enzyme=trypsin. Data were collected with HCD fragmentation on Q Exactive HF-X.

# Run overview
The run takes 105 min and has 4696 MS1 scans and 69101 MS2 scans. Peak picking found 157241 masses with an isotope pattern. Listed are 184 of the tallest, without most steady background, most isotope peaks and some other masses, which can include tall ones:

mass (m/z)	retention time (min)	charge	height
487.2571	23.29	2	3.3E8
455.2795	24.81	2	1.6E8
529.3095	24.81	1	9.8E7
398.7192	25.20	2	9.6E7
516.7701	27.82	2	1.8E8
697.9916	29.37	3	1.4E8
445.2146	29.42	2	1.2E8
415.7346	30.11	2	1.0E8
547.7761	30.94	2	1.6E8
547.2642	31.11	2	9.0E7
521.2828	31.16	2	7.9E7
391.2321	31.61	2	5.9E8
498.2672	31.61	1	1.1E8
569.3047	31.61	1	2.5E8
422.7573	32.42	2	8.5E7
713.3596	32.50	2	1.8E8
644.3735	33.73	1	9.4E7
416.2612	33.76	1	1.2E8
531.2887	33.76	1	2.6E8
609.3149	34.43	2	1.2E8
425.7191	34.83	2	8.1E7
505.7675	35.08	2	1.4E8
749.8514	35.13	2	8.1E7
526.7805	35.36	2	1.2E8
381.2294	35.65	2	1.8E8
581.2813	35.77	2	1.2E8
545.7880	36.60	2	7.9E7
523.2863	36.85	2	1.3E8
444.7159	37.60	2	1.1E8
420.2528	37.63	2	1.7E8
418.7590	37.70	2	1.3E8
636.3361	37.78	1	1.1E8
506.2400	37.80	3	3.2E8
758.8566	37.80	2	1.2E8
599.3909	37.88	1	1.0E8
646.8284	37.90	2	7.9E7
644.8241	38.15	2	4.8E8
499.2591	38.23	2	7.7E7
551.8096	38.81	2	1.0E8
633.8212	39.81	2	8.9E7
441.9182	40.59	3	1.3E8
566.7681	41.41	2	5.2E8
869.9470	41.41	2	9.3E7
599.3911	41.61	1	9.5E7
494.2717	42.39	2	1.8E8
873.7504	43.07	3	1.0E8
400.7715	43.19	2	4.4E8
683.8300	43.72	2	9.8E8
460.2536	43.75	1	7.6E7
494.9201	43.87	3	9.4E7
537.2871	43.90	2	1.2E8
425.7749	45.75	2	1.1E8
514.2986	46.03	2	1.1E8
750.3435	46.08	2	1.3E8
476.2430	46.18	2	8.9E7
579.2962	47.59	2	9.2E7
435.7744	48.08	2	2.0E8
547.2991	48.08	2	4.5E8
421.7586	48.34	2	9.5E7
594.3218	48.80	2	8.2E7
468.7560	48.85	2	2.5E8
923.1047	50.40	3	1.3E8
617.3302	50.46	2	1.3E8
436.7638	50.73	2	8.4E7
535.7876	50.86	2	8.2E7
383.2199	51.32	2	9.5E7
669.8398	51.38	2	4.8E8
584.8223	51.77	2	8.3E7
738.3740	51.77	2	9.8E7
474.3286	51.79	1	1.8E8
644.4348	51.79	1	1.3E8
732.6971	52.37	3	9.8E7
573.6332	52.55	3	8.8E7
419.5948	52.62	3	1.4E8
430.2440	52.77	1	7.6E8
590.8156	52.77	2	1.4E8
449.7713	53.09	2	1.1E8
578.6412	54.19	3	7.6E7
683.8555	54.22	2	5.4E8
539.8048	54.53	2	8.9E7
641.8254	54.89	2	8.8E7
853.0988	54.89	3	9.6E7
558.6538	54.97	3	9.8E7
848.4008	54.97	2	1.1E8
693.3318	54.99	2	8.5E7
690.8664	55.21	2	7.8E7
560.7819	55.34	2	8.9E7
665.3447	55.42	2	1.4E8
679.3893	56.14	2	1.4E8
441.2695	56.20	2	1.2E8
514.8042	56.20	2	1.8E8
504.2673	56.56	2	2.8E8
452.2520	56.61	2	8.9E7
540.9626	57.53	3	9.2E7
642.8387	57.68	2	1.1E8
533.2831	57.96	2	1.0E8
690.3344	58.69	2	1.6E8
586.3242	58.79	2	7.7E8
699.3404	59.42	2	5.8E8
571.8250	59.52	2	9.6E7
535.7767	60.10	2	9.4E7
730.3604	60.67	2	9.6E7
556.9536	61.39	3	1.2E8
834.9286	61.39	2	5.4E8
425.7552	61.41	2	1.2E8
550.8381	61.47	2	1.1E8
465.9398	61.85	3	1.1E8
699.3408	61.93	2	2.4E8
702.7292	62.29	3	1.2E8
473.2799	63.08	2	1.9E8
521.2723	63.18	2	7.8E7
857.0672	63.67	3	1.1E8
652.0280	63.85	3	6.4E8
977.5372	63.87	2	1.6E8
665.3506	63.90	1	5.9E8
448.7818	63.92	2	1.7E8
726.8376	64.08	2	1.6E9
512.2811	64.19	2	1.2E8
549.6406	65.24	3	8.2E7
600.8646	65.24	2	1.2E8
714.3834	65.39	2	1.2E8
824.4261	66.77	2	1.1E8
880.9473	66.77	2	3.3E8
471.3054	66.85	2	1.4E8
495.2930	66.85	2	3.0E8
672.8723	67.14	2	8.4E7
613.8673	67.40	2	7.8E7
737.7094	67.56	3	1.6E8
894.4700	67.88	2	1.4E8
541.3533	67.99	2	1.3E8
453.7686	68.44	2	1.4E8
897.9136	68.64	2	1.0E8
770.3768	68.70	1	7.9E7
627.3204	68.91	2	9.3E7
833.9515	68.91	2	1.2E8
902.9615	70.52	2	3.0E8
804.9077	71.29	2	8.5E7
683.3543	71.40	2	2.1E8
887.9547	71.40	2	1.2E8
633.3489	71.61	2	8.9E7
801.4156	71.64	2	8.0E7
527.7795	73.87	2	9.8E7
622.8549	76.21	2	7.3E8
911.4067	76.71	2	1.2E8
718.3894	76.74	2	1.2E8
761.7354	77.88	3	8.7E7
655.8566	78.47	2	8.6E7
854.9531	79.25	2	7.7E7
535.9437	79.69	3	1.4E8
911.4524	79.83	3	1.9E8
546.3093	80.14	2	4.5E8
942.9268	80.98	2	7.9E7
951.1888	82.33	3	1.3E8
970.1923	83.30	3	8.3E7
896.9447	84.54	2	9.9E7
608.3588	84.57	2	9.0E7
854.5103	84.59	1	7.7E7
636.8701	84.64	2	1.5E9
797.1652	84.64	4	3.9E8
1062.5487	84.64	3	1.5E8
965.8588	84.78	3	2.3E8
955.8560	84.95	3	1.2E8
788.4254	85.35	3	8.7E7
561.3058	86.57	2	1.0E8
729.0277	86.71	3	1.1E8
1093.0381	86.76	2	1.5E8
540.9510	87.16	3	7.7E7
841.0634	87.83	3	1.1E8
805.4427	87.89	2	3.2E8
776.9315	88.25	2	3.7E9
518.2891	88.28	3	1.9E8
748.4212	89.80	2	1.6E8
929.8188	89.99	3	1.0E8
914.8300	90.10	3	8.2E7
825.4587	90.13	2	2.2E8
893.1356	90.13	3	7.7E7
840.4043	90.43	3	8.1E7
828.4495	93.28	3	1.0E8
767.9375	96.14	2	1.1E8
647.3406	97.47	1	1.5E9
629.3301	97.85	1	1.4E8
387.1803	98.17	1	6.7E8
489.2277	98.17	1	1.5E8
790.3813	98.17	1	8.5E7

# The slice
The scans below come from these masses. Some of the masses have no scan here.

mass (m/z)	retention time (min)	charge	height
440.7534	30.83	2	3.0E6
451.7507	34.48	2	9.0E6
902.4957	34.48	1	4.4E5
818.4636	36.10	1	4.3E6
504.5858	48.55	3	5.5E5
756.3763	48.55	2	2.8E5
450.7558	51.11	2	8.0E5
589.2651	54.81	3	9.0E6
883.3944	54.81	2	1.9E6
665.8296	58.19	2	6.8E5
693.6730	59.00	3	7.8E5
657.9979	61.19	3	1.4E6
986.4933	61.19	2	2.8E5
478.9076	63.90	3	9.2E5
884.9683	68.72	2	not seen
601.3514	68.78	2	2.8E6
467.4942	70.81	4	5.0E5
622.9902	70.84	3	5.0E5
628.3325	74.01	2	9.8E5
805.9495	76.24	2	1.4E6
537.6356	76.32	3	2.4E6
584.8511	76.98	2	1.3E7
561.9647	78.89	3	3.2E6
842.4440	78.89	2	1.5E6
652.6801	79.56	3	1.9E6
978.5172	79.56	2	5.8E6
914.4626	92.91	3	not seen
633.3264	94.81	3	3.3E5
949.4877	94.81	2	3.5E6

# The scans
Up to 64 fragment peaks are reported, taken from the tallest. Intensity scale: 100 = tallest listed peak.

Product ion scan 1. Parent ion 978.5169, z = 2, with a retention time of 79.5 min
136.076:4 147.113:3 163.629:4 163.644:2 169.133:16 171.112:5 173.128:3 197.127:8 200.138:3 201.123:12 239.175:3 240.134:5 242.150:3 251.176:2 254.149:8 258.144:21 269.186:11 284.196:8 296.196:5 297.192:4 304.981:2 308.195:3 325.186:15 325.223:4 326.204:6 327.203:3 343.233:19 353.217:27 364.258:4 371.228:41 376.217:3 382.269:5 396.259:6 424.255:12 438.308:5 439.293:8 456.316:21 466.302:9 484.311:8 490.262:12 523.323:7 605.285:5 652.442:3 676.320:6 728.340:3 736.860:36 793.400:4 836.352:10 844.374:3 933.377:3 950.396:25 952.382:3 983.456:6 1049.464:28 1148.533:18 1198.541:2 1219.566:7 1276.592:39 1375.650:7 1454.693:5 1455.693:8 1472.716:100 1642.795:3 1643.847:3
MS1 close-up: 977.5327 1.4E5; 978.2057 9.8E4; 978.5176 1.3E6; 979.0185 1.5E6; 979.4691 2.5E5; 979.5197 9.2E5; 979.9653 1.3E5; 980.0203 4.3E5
Peak labels:
| m/z | ion |
|---|---|
| 147.113 | y1 |
| 169.133 | PV-CO internal |
| 171.112 | LG internal |
| 173.128 | a2 |
| 197.127 | PV internal |
| 200.138 | y2-H2O |
| 201.123 | b2 |
| 254.149 | PVG internal |
| 258.144 | y3-NH3 |
| 284.196 | LGL internal |
| 296.196 | b3-H2O |
| 325.186 | PVGA internal |
| 327.203 | VGAV internal |
| 343.233 | a4 |
| 353.217 | b4-H2O |
| 371.228 | b4 |
| 376.217 | y4 |
| 424.255 | PVGAV internal |
| 456.316 | a5 |
| 466.302 | b5-H2O |
| 484.311 | b5 |
| 490.262 | y5 |
| 523.323 | PVGAVV internal |
| 605.285 | y6 |
| 676.320 | y7 |
| 728.340 | y15-NH3++ |
| 736.860 | y15++ |
| 793.400 | y16++ |
| 836.352 | y8 |
| 933.377 | y9-NH3 |
| 950.396 | y9 |
| 1049.464 | y10 |
| 1148.533 | y11 |
| 1219.566 | y12 |
| 1276.592 | y13 |
| 1375.650 | y14 |
| 1454.693 | y15-H2O |
| 1455.693 | y15-NH3 |
| 1472.716 | y15 |
| 1642.795 | y17 |
Potential peptides:
1. LSLGLPVGAVVNC[+57.0215]ADNTGAK, almost certain

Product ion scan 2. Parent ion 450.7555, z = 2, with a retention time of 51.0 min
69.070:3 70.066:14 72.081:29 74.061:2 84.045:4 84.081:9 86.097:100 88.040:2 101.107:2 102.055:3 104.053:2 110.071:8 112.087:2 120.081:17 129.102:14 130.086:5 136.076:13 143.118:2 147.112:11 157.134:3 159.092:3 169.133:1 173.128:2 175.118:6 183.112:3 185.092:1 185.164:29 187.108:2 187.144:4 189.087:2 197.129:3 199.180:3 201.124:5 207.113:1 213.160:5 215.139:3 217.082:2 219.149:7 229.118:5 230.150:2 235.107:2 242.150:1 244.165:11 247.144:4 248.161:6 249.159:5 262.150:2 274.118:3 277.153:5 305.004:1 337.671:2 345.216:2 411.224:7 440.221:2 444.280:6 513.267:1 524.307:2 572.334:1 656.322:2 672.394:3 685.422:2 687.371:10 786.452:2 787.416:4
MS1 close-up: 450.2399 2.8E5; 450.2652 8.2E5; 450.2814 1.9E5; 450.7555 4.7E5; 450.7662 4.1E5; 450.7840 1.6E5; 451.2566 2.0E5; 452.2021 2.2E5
Peak labels:
| m/z | ion |
|---|---|
| 70.066 | immonium P |
| 72.081 | immonium V |
| 74.061 | immonium T |
| 84.081 | immonium K-NH3 |
| 86.097 | immonium L/I |
| 88.040 | immonium D |
| 101.107 | immonium K |
| 129.102 | y1-H2O |
| 130.086 | y1-NH3 |
| 147.112 | y1 |
| 187.144 | LT-CO internal |
| 197.129 | LT-H2O internal |
| 201.124 | a2 |
| 215.139 | LT internal |
| 229.118 | b2 |
| 244.165 | y2 |
| 345.216 | y3 |
| 672.394 | y6 |
| 787.416 | y7 |
Potential peptides:
1. IDVDLTPK, about even
2. IDLSDLPK, less likely
More than one sequence is compatible with the scan.

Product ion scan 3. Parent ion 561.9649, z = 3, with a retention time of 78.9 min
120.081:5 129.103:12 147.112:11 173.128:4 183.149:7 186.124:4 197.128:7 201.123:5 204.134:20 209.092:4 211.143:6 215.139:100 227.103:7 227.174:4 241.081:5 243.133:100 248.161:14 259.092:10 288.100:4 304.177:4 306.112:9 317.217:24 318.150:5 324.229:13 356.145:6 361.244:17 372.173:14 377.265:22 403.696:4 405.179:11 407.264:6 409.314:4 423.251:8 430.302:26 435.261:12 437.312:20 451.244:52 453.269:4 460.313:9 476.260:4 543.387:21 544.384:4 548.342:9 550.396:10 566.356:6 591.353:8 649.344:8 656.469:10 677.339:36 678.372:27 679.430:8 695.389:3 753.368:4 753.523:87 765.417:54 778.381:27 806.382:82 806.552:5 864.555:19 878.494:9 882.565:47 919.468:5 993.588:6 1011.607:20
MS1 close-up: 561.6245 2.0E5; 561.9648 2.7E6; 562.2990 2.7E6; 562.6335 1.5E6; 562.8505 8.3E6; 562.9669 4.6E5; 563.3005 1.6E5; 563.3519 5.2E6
Peak labels:
| m/z | ion |
|---|---|
| 120.081 | immonium F |
| 129.103 | y1-H2O |
| 147.112 | y1 |
| 248.161 | y2 |
| 288.100 | SSM-H2O internal |
| 304.177 | b2 |
| 306.112 | SSM internal |
| 318.150 | SMV internal |
| 356.145 | PEE internal |
| 361.244 | y3 |
| 403.696 | b6++ |
| 405.179 | SSMV internal |
| 423.251 | a3 |
| 451.244 | b3 |
| 460.313 | y4 |
| 591.353 | y5 |
| 649.344 | a5 |
| 677.339 | b5 |
| 765.417 | y7 |
| 806.382 | b6 |
| 878.494 | y8 |
| 919.468 | b7 |
Potential peptides:
1. RFFPEEISSMVLTK, almost certain
Likely interfering peptide: LEEPILLLGK (2+), giving y2 204.134, b2 243.133, y3 317.217, b3 372.173, y4 430.302, y5 543.387, y6 656.469, y7 753.523, y8 882.565, y9 1011.607

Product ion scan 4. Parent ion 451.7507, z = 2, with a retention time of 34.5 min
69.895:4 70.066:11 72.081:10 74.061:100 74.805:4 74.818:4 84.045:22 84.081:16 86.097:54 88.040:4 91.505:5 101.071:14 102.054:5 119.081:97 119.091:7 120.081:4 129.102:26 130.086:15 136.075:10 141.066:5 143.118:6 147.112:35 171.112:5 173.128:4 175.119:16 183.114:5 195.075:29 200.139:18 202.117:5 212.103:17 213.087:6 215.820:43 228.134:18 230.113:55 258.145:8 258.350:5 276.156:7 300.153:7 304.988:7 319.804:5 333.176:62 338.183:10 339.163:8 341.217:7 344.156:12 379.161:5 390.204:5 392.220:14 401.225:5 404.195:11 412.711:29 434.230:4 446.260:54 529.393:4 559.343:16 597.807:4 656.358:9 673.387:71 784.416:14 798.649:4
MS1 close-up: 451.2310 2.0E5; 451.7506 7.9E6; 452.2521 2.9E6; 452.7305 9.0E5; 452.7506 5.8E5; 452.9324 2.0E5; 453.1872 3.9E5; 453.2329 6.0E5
Peak labels:
| m/z | ion |
|---|---|
| 74.061 | a1 |
| 84.045 | immonium E-H2O |
| 84.081 | immonium K-NH3 |
| 86.097 | immonium L/I |
| 101.071 | immonium Q |
| 102.054 | immonium E |
| 129.102 | y1-H2O |
| 130.086 | y1-NH3 |
| 143.118 | LG-CO internal |
| 147.112 | y1 |
| 171.112 | LG internal |
| 200.139 | NI-CO internal |
| 202.117 | a2 |
| 212.103 | b2-H2O |
| 213.087 | b2-NH3 |
| 228.134 | NI internal |
| 230.113 | b2 |
| 258.145 | y2-H2O |
| 276.156 | y2 |
| 300.153 | LGE internal |
| 333.176 | y3 |
| 341.217 | NIL internal |
| 344.156 | b3 |
| 392.220 | y7-H2O++ |
| 401.225 | y7++ |
| 446.260 | y4 |
| 559.343 | y5 |
| 656.358 | y6-NH3 |
| 673.387 | y6 |
| 784.416 | y7-NH3 |
Potential peptides:
1. TQNILGEK, almost certain

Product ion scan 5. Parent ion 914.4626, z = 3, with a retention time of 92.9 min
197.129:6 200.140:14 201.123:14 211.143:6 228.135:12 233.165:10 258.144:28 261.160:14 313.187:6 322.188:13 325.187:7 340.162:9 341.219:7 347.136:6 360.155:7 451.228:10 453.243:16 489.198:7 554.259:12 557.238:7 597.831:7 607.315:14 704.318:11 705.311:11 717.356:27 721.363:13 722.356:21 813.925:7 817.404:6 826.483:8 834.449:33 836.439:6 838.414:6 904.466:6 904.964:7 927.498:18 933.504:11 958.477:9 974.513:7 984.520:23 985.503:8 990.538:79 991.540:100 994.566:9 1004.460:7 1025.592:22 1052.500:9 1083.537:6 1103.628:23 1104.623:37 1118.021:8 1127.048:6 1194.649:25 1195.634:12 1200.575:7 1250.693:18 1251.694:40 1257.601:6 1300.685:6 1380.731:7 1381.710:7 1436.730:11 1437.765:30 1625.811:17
Peak labels:
| m/z | ion |
|---|---|
| 200.140 | a2 |
| 228.135 | b2 |
| 341.219 | b3 |
| 836.439 | y14++ |
| 838.414 | y21+++ |
| 958.477 | y16++ |
| 1052.500 | b18++ |
| 1083.537 | y18++ |
| 1118.021 | b19++ |
| 1127.048 | y19++ |
| 1200.575 | y20++ |
Potential peptides:
1. NILFSHLDETERSDIFDAMFLVK isolated at M+1, highly likely

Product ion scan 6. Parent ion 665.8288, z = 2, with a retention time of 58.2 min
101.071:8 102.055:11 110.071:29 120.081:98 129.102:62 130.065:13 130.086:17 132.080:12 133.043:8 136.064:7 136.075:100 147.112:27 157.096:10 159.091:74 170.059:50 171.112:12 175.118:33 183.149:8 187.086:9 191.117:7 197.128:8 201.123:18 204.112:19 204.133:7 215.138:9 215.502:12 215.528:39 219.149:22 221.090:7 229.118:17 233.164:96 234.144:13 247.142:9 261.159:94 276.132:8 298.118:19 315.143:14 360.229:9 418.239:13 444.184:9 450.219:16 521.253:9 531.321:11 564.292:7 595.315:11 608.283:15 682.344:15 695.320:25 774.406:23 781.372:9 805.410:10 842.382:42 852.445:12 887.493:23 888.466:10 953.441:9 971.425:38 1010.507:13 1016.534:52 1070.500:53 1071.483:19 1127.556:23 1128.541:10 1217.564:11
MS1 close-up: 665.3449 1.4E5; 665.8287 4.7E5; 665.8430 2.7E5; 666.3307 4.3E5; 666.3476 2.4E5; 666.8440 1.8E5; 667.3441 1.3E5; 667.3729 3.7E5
Peak labels:
| m/z | ion |
|---|---|
| 102.055 | immonium E |
| 120.081 | immonium F |
| 129.102 | y1-H2O |
| 130.086 | y1-NH3 |
| 147.112 | y1 |
| 233.164 | a2 |
| 234.144 | y2 |
| 261.159 | b2 |
| 360.229 | b3 |
| 450.219 | y4 |
| 521.253 | y5 |
| 608.283 | y6 |
| 695.320 | y7 |
| 842.382 | y8 |
| 971.425 | y9 |
| 1070.500 | y10 |
| 1217.564 | y11 |
Potential peptides:
1. IFVEFSSASESK, almost certain

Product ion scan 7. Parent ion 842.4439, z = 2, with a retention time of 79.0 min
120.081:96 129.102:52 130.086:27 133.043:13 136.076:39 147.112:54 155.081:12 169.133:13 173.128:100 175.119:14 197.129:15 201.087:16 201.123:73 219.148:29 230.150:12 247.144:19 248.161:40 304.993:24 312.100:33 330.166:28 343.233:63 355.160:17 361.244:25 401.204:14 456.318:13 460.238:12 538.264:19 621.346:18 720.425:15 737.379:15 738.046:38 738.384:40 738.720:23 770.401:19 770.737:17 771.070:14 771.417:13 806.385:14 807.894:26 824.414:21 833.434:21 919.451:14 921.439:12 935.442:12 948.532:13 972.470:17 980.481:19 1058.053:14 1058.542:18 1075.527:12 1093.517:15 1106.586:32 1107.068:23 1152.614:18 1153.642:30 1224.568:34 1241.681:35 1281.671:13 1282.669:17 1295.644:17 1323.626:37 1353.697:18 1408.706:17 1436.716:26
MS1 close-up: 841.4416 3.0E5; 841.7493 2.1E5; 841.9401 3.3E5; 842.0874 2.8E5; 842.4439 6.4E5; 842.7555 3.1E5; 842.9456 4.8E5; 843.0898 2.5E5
The same neutral mass as scan 3, in a different charge state and at about the same time. Shared peaks include that scan's b6, b7, y1, y2 and y3.
Peak labels:
| m/z | ion |
|---|---|
| 120.081 | immonium F |
| 129.102 | y1-H2O |
| 130.086 | y1-NH3 |
| 147.112 | y1 |
| 230.150 | y2-H2O |
| 248.161 | y2 |
| 330.166 | EIS internal |
| 343.233 | y3-H2O |
| 361.244 | y3 |
| 460.238 | b7++ |
| 538.264 | b9-H2O++ |
| 806.385 | b6 |
| 833.434 | p-H2O++ |
| 919.451 | b7 |
| 1075.527 | b9-H2O |
| 1093.517 | b9 |
| 1224.568 | b10 |
| 1295.644 | a11 |
| 1323.626 | b11 |
| 1436.716 | b12 |
Potential peptides:
1. RFFPEEISSMVLTK, almost certain

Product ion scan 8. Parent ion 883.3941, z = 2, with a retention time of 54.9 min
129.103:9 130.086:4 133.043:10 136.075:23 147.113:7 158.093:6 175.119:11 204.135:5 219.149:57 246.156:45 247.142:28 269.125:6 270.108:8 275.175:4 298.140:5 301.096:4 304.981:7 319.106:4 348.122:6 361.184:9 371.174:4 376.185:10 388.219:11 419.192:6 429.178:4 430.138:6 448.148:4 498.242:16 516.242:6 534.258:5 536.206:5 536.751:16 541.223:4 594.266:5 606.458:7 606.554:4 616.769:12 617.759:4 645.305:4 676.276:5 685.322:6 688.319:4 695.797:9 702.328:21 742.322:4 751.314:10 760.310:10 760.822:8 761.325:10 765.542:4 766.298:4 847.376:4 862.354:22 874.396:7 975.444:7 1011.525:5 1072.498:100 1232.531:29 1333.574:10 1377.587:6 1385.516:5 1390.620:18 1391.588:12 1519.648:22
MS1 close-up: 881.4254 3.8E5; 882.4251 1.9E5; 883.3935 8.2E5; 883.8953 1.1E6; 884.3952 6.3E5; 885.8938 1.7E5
Peak labels:
| m/z | ion |
|---|---|
| 133.043 | immonium C(cam) |
| 158.093 | y1-NH3 |
| 175.119 | y1 |
| 219.149 | a2 |
| 246.156 | y2 |
| 247.142 | b2 |
| 301.096 | GTC[+57.0215]-H2O internal |
| 319.106 | GTC[+57.0215] internal |
| 361.184 | y3 |
| 371.174 | C[+57.0215]PL internal |
| 376.185 | b3 |
| 448.148 | EGTC[+57.0215] internal |
| 498.242 | y4 |
| 516.242 | b5-H2O |
| 534.258 | b5 |
| 536.751 | y9++ |
| 616.769 | y10++ |
| 645.305 | y5 |
| 676.276 | b6-H2O |
| 695.797 | y12++ |
| 702.328 | y6 |
| 751.314 | y13-H2O++ |
| 760.310 | y13++ |
| 760.822 | b13++ |
| 761.325 | b13++ iso1 |
| 862.354 | y7 |
| 874.396 | p-H2O++ |
| 975.444 | y8 |
| 1072.498 | y9 |
| 1232.531 | y10 |
| 1333.574 | y11 |
| 1390.620 | y12 |
| 1519.648 | y13 |
Potential peptides:
1. FVEGTC[+57.0215]PLC[+57.0215]GFHDAR, almost certain

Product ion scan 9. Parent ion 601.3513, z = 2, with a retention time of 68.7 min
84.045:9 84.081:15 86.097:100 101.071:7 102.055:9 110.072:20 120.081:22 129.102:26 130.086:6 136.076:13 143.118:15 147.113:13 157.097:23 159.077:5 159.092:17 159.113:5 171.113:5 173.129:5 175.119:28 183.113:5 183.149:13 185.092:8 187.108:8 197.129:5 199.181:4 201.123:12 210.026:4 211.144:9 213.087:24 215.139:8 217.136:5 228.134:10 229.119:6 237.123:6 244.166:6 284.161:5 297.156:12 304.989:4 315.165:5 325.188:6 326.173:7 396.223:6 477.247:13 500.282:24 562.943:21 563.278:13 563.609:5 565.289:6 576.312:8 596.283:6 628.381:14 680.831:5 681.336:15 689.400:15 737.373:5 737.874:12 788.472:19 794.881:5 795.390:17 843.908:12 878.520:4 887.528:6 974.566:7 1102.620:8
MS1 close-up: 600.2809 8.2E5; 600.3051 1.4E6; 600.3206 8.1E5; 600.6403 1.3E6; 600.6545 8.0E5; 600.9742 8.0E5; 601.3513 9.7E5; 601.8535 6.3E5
Peak labels:
| m/z | ion |
|---|---|
| 84.081 | immonium K-NH3 |
| 86.097 | immonium L/I |
| 129.102 | a2 |
| 130.086 | y1-NH3 |
| 147.113 | y1 |
| 157.097 | b2 |
| 159.092 | immonium W |
| 228.134 | b3 |
| 297.156 | b4-H2O |
| 315.165 | b4 |
| 396.223 | b5-H2O |
| 477.247 | y4 |
| 576.312 | y5 |
| 689.400 | y6 |
| 788.472 | y7 |
| 887.528 | y8 |
| 974.566 | y9 |
| 1102.620 | y11 |
Potential peptides:
1. VGASVVLVSGWK, almost certain

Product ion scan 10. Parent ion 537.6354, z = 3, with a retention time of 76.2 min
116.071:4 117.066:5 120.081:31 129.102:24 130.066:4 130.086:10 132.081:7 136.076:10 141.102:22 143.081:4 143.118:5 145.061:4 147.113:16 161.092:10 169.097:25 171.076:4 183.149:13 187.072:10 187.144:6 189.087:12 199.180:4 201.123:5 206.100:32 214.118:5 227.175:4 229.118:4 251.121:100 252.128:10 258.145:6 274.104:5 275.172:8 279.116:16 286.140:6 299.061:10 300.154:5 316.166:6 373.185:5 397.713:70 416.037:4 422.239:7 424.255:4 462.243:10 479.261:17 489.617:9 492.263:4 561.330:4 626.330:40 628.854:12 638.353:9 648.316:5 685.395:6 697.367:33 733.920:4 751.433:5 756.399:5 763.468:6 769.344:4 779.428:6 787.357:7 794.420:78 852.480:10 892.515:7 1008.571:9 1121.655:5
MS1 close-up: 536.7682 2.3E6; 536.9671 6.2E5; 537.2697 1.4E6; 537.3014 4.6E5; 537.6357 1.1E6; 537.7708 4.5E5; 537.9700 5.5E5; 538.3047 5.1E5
Peak labels:
| m/z | ion |
|---|---|
| 117.066 | a2 |
| 129.102 | y1-H2O |
| 130.066 | y2-NH3++ |
| 130.086 | y1-NH3 |
| 136.076 | immonium Y |
| 145.061 | b2 |
| 147.113 | y1 |
| 214.118 | a3 |
| 258.145 | y2-H2O |
| 489.617 | y13+++ |
| 628.854 | y11++ |
| 685.395 | y12++ |
| 733.920 | y13++ |
| 779.428 | y6 |
| 892.515 | y7 |
Potential peptides:
1. GSPIGGHIINYLLEK, highly likely

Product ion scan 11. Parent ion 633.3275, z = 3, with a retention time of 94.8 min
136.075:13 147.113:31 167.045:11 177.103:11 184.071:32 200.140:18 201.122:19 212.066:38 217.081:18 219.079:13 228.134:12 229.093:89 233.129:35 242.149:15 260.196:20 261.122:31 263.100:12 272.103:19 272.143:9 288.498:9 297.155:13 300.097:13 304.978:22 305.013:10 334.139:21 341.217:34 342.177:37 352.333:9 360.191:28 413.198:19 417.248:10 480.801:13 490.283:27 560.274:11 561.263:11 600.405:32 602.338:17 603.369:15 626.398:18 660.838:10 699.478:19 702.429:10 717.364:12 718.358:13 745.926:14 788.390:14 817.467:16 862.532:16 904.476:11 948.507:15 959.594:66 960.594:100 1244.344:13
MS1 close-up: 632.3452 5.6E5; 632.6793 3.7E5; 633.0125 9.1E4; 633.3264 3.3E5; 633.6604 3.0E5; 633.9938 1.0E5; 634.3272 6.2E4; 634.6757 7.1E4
Peak labels:
| m/z | ion |
|---|---|
| 147.113 | y1 |
| 217.081 | b2 |
| 413.198 | b4-H2O |
| 490.283 | y4 |
| 560.274 | b5-H2O |
| 603.369 | y5 |
| 660.838 | y12++ |
| 702.429 | y6 |
| 817.467 | y7 |
| 948.507 | y8 |
Potential peptides:
1. TDLTFPAGFMDVISIE[+14.0157]K, about even

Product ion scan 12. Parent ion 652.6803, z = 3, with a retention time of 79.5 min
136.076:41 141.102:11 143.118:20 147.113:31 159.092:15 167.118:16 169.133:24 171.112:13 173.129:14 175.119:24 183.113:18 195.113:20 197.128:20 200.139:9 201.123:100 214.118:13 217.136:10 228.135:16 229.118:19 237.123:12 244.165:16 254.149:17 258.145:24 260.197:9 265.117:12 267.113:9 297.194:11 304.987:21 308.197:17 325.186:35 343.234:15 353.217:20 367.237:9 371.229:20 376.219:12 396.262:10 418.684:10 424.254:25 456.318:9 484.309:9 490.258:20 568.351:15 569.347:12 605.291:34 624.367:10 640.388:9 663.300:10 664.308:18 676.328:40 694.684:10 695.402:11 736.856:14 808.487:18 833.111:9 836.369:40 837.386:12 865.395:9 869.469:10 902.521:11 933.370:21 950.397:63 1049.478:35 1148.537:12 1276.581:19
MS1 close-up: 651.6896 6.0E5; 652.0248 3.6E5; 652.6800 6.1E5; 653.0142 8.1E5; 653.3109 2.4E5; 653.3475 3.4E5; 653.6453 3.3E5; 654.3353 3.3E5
The same neutral mass as scan 1, in a different charge state and at about the same time. Recurring here: scan 1's y6, y7, y8, y9, y10, y11, y13 and y15++.
Peak labels:
| m/z | ion |
|---|---|
| 143.118 | LG-CO internal |
| 147.113 | y1 |
| 169.133 | PV-CO internal |
| 171.112 | LG internal |
| 173.129 | a2 |
| 183.113 | b2-H2O |
| 197.128 | PV internal |
| 200.139 | y2-H2O |
| 201.123 | b2 |
| 214.118 | VN internal |
| 228.135 | VGA internal |
| 237.123 | y5-NH3++ |
| 254.149 | PVG internal |
| 258.145 | y3-NH3 |
| 325.186 | PVGA internal |
| 343.234 | a4 |
| 353.217 | b4-H2O |
| 367.237 | GLPV internal |
| 371.229 | b4 |
| 376.219 | y4 |
| 418.684 | y8++ |
| 424.254 | PVGAV internal |
| 456.318 | a5 |
| 484.309 | b5 |
| 490.258 | y5 |
| 605.291 | y6 |
| 676.328 | y7 |
| 736.856 | y15++ |
| 808.487 | b9 |
| 836.369 | y8 |
| 869.469 | y18-H2O++ |
| 933.370 | y9-NH3 |
| 950.397 | y9 |
| 1049.478 | y10 |
| 1148.537 | y11 |
| 1276.581 | y13 |
Potential peptides:
1. LSLGLPVGAVVNC[+57.0215]ADNTGAK, almost certain

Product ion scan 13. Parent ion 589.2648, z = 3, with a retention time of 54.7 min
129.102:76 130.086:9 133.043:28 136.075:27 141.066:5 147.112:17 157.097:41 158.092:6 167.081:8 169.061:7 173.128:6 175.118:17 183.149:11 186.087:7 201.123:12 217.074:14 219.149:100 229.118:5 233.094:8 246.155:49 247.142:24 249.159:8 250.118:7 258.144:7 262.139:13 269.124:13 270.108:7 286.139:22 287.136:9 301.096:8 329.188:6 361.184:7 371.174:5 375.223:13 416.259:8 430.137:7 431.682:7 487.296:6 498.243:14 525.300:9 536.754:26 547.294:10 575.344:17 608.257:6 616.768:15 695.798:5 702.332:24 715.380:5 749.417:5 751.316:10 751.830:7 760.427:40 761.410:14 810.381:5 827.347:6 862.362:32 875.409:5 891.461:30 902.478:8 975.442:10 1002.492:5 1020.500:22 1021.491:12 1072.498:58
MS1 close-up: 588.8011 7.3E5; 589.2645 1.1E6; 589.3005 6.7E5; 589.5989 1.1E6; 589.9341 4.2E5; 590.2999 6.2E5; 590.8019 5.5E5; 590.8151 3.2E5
Same neutral mass as scan 8, in a different charge state and at about the same time. Recurring here: that scan's y4, y6, y7, y8, y9, y9++, y10++ and y12++.
Peak labels:
| m/z | ion |
|---|---|
| 133.043 | immonium C(cam) |
| 158.092 | y1-NH3 |
| 175.118 | y1 |
| 219.149 | a2 |
| 246.155 | y2 |
| 247.142 | b2 |
| 286.139 | VEG internal |
| 361.184 | y3 |
| 371.174 | C[+57.0215]PL internal |
| 431.682 | y7++ |
| 498.243 | y4 |
| 536.754 | y9++ |
| 608.257 | y10-NH3++ |
| 616.768 | y10++ |
| 695.798 | y12++ |
| 702.332 | y6 |
| 751.316 | y13-H2O++ |
| 862.362 | y7 |
| 975.442 | y8 |
| 1072.498 | y9 |
Potential peptides:
1. FVEGTC[+57.0215]PLC[+57.0215]GFHDAR, almost certain

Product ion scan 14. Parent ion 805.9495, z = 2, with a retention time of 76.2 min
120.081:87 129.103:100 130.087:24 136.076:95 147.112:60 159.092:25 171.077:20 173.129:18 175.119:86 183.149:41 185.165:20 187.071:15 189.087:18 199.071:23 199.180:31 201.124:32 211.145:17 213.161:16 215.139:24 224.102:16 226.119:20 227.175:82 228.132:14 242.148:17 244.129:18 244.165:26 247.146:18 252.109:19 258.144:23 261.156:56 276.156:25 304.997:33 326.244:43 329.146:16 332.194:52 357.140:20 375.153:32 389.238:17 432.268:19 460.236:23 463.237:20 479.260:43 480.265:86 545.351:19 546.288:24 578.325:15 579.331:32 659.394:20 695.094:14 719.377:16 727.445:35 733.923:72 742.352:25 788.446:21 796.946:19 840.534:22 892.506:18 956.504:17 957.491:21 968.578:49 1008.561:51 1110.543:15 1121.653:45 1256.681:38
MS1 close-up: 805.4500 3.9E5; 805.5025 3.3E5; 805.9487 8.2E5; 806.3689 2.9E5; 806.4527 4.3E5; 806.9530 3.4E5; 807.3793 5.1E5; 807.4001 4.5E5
Same neutral mass as scan 10, in a different charge state and at about the same time. Recurring here: scan 10's y1, y7 and y13++.
Peak labels:
| m/z | ion |
|---|---|
| 129.103 | y1-H2O |
| 130.087 | y1-NH3 |
| 136.076 | immonium Y |
| 147.112 | y1 |
| 224.102 | b3-H2O |
| 228.132 | IGG internal |
| 252.109 | GGH internal |
| 258.144 | y2-H2O |
| 276.156 | y2 |
| 389.238 | y3 |
| 546.288 | b11-H2O++ |
| 719.377 | b8 |
| 733.923 | y13++ |
| 796.946 | p-H2O++ |
| 892.506 | y7 |
| 1256.681 | y11 |
Potential peptides:
1. GSPIGGHIINYLLEK, highly likely

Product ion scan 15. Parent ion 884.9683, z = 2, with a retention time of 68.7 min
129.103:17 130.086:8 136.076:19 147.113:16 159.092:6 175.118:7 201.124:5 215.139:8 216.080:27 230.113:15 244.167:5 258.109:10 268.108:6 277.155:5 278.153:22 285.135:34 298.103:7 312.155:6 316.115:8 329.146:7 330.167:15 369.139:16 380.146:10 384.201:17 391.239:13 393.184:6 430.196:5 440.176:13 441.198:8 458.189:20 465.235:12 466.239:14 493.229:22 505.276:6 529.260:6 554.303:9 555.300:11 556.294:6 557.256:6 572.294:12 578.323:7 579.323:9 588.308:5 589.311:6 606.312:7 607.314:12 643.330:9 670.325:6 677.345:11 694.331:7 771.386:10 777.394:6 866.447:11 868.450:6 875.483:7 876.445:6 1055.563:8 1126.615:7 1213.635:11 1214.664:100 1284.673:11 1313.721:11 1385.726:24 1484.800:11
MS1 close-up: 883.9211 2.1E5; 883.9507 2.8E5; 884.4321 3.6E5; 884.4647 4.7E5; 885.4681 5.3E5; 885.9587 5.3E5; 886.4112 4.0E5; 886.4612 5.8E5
Peak labels: none
Potential peptides: no reliable match

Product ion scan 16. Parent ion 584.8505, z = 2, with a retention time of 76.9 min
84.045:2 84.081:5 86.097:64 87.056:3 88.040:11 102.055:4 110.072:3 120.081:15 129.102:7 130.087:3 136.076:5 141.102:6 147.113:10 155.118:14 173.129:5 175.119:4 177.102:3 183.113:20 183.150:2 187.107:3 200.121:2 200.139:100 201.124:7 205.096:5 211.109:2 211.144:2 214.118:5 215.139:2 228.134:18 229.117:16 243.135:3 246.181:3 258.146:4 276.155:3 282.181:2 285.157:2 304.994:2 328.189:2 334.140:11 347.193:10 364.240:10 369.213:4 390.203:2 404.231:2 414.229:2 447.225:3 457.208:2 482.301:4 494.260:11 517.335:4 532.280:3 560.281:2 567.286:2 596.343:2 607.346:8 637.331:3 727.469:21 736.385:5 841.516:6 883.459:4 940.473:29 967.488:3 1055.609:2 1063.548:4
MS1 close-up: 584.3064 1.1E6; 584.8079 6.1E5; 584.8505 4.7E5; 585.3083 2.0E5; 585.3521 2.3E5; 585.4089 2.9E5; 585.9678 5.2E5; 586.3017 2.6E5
Peak labels:
| m/z | ion |
|---|---|
| 84.081 | immonium K-NH3 |
| 86.097 | immonium L/I |
| 87.056 | immonium N |
| 88.040 | immonium D |
| 129.102 | y1-H2O |
| 130.087 | y1-NH3 |
| 147.113 | y1 |
| 201.124 | a2 |
| 211.109 | b2-H2O |
| 229.117 | b2 |
| 246.181 | y2 |
| 328.189 | b3 |
| 364.240 | y7++ |
| 369.213 | PISA internal |
| 517.335 | y5 |
| 727.469 | y7 |
| 841.516 | y8 |
| 1055.609 | y10 |
Potential peptides:
1. LDVNPISAIVK, almost certain
Likely interfering peptide: NLGFEIFAEK (2+), giving b2 228.134, y2 276.155, b3 285.157, y3 347.193, y4 494.260, y5 607.346, y6 736.385, y7 883.459, y8 940.473

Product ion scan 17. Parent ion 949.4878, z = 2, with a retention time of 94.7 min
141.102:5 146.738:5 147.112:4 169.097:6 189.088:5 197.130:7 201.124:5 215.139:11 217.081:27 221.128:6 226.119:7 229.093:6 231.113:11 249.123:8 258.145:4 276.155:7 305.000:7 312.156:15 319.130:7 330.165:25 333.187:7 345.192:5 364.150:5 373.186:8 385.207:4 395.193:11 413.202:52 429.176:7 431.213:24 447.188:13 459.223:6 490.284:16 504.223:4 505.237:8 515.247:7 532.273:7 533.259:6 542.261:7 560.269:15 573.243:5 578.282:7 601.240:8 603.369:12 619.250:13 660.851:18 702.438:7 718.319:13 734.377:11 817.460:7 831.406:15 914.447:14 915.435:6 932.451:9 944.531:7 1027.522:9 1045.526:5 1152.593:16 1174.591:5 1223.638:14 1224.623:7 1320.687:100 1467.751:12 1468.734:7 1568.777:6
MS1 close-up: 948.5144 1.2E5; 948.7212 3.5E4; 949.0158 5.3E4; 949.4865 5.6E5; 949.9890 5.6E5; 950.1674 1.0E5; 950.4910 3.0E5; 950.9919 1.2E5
Peak labels: none
Potential peptides: none found

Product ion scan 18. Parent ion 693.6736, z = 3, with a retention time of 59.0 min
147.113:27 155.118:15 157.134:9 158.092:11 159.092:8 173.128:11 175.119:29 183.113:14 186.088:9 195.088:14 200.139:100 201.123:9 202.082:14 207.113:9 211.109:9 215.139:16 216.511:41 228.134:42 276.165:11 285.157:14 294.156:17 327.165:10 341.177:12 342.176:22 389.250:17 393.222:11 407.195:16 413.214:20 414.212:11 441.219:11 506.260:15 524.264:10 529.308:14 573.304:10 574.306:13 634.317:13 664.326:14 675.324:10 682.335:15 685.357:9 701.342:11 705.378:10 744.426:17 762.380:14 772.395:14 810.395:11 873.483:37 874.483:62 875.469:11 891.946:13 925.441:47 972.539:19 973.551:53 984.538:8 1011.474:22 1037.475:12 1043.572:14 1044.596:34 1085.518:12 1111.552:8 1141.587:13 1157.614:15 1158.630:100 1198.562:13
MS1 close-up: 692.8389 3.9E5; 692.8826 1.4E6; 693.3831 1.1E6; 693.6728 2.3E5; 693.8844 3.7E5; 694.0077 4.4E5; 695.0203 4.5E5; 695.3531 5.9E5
Peak labels:
| m/z | ion |
|---|---|
| 147.113 | y1 |
| 195.088 | b2 |
| 294.156 | b3 |
| 393.222 | b4 |
| 407.195 | y3 |
| 441.219 | b9++ |
| 506.260 | y4 |
| 524.264 | b5 |
| 634.317 | y5 |
| 664.326 | b7-H2O |
| 682.335 | b7 |
| 762.380 | y6 |
| 810.395 | b8 |
| 925.441 | y7 |
| 1011.474 | y18++ |
| 1037.475 | b11-H2O |
| 1111.552 | y9 |
| 1198.562 | y10 |
Potential peptides:
1. GHVVMGTQASSVYQQVMEK, almost certain
Likely interfering peptide: NINAVENQILTR (2+), giving y1 175.119, b2 228.134, y2 276.165, b3 342.176, y3 389.250, b4 413.214, y7 873.483, y8 972.539

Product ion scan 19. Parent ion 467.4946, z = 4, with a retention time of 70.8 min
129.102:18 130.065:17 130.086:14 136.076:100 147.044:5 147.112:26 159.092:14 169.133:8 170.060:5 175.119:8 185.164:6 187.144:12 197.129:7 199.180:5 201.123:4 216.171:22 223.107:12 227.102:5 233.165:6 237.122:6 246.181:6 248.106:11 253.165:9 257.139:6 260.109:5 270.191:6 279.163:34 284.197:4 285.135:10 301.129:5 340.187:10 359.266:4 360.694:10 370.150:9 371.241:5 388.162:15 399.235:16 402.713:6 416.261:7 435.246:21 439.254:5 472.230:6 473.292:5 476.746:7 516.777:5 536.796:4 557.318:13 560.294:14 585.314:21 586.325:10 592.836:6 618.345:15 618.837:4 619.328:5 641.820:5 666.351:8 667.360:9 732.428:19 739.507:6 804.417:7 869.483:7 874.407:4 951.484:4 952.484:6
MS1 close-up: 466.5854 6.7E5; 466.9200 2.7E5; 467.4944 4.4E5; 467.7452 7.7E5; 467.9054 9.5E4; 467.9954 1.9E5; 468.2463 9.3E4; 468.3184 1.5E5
Peak labels:
| m/z | ion |
|---|---|
| 129.102 | y1-H2O |
| 130.086 | y1-NH3 |
| 136.076 | immonium Y |
| 147.112 | y1 |
| 159.092 | immonium W |
| 227.102 | PE internal |
| 246.181 | y2 |
| 253.165 | b2-NH3 |
| 257.139 | HF-CO internal |
| 270.191 | b2 |
| 285.135 | HF internal |
| 301.129 | YH internal |
| 340.187 | PEL internal |
| 359.266 | y3 |
| 370.150 | SYH-H2O internal |
| 371.241 | a3 |
| 388.162 | SYH internal |
| 399.235 | b3 |
| 435.246 | y7++ |
| 439.254 | PELV internal |
| 472.230 | REW internal |
| 516.777 | y8++ |
| 557.318 | a4 |
| 560.294 | y9++ |
| 585.314 | b4 |
| 641.820 | y10++ |
| 732.428 | y6 |
| 869.483 | y7 |
Potential peptides:
1. IREWYSYHFPELVK, almost certain

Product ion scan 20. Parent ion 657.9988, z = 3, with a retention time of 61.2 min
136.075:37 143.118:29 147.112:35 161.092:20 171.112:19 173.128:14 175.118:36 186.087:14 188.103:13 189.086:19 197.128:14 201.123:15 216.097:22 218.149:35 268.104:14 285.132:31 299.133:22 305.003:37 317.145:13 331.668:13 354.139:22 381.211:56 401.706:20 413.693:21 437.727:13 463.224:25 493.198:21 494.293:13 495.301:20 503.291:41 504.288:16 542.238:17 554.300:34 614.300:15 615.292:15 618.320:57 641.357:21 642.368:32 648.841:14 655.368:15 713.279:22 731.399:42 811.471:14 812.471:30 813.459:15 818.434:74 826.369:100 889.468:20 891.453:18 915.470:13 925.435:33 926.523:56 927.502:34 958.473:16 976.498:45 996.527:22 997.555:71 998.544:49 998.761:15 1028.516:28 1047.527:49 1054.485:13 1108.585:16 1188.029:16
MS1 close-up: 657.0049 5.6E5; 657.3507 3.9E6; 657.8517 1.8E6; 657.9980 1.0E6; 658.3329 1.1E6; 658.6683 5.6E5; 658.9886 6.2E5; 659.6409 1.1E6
Peak labels:
| m/z | ion |
|---|---|
| 175.118 | y1 |
| 285.132 | b2 |
| 317.145 | ASAS internal |
| 413.693 | b7++ |
| 463.224 | b8++ |
| 503.291 | y4 |
| 618.320 | y5 |
| 713.279 | b6 |
| 731.399 | y6 |
| 818.434 | y7 |
| 826.369 | b7 |
| 889.468 | y8 |
| 925.435 | b8 |
| 976.498 | y9 |
| 1047.527 | y10 |
Potential peptides:
1. FHPSEDLVASASLDQTVR, almost certain

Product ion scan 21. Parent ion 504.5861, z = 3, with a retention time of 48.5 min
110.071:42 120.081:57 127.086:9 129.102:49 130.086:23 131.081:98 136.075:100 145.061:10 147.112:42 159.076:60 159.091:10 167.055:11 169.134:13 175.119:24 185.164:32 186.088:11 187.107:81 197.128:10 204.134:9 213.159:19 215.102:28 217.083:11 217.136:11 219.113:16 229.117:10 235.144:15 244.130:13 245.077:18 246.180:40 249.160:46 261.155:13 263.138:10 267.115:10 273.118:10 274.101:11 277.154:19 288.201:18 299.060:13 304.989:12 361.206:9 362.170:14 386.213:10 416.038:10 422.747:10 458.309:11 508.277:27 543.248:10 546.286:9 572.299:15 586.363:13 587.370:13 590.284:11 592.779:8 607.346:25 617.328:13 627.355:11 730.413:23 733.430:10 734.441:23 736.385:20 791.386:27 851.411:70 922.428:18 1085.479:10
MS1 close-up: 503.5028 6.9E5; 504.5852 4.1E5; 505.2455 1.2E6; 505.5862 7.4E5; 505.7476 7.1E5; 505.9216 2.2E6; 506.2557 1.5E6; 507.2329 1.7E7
Peak labels:
| m/z | ion |
|---|---|
| 129.102 | y1-H2O |
| 130.086 | y1-NH3 |
| 131.081 | y2++ |
| 136.075 | immonium Y |
| 147.112 | y1 |
| 187.107 | a2 |
| 215.102 | b2 |
| 244.130 | y2-NH3 |
| 261.155 | y2 |
| 543.248 | y9++ |
| 592.779 | y10++ |
| 791.386 | y7 |
| 922.428 | y8 |
| 1085.479 | y9 |
Potential peptides:
1. DVIVYMSAEDKNK, almost certain

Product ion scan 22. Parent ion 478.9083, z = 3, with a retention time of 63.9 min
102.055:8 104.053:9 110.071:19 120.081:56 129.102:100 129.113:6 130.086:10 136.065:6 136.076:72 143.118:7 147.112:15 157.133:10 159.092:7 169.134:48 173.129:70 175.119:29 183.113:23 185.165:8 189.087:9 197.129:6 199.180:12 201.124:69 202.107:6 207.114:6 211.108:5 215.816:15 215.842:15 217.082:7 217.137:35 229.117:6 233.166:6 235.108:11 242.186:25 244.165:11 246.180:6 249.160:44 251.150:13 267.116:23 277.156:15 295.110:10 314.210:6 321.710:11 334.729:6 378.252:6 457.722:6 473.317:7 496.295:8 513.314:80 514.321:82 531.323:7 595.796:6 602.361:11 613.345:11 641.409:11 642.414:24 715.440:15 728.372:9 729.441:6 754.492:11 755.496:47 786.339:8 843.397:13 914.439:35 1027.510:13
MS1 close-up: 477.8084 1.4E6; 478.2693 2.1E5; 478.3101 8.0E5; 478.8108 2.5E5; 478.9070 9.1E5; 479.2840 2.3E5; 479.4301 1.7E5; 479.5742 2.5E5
Peak labels:
| m/z | ion |
|---|---|
| 104.053 | immonium M |
| 120.081 | immonium F |
| 129.102 | y1-H2O |
| 129.113 | immonium R |
| 130.086 | y1-NH3 |
| 136.076 | immonium Y |
| 147.112 | y1 |
| 217.137 | a2 |
| 457.722 | y7++ |
| 595.796 | y9++ |
| 613.345 | y4 |
| 728.372 | y5 |
| 843.397 | y6 |
| 914.439 | y7 |
| 1027.510 | y8 |
Potential peptides:
1. IMYLADDYFRK, almost certain

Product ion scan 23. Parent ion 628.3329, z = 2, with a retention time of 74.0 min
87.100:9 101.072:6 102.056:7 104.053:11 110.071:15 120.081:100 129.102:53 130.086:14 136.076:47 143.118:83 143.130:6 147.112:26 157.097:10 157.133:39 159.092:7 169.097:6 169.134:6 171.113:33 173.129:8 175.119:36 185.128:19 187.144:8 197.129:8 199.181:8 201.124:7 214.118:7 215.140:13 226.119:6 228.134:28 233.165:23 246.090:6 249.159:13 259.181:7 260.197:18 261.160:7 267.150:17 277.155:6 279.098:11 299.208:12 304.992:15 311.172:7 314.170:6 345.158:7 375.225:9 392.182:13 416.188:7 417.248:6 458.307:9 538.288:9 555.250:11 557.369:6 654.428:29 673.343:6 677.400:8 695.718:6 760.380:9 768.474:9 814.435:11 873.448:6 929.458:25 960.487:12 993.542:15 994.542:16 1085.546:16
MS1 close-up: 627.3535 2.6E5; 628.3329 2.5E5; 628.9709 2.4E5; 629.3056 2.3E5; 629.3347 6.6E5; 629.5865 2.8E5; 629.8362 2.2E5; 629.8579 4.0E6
Peak labels:
| m/z | ion |
|---|---|
| 129.102 | y1-H2O |
| 130.086 | y1-NH3 |
| 136.076 | immonium Y |
| 143.118 | a2 |
| 147.112 | y1 |
| 171.113 | b2 |
| 228.134 | b3 |
| 260.197 | y2 |
| 375.225 | y3 |
| 392.182 | DYL internal |
| 538.288 | y4 |
| 814.435 | y6 |
| 929.458 | y7 |
| 1085.546 | y9 |
Potential peptides:
1. GLGVDYLYDIK, almost certain

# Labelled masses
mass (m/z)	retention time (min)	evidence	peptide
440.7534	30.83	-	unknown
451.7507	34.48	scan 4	TQNILGEK
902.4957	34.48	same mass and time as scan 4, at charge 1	TQNILGEK
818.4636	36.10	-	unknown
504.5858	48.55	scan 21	DVIVYMSAEDKNK
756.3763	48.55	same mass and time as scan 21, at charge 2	DVIVYMSAEDKNK
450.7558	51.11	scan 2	IDVDLTPK (only a guess)
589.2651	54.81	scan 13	FVEGTC[+57.0215]PLC[+57.0215]GFHDAR
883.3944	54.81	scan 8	FVEGTC[+57.0215]PLC[+57.0215]GFHDAR
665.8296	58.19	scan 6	IFVEFSSASESK
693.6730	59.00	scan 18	GHVVMGTQASSVYQQVMEK
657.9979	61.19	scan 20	FHPSEDLVASASLDQTVR
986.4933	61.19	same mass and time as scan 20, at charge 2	FHPSEDLVASASLDQTVR
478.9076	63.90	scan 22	IMYLADDYFRK
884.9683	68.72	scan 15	unknown
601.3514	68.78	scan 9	VGASVVLVSGWK
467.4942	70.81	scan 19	IREWYSYHFPELVK
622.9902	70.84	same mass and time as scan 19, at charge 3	IREWYSYHFPELVK
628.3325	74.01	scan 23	GLGVDYLYDIK
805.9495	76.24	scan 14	GSPIGGHIINYLLEK
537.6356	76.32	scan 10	GSPIGGHIINYLLEK
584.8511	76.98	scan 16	LDVNPISAIVK
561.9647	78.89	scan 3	RFFPEEISSMVLTK
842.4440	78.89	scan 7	RFFPEEISSMVLTK
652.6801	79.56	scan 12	LSLGLPVGAVVNC[+57.0215]ADNTGAK
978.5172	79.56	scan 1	LSLGLPVGAVVNC[+57.0215]ADNTGAK
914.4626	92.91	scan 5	NILFSHLDETERSDIFDAMFLVK isolated at M+1
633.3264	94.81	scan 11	TDLTFPAGFMDVISIE[+14.0157]K (only a guess)
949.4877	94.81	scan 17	unknown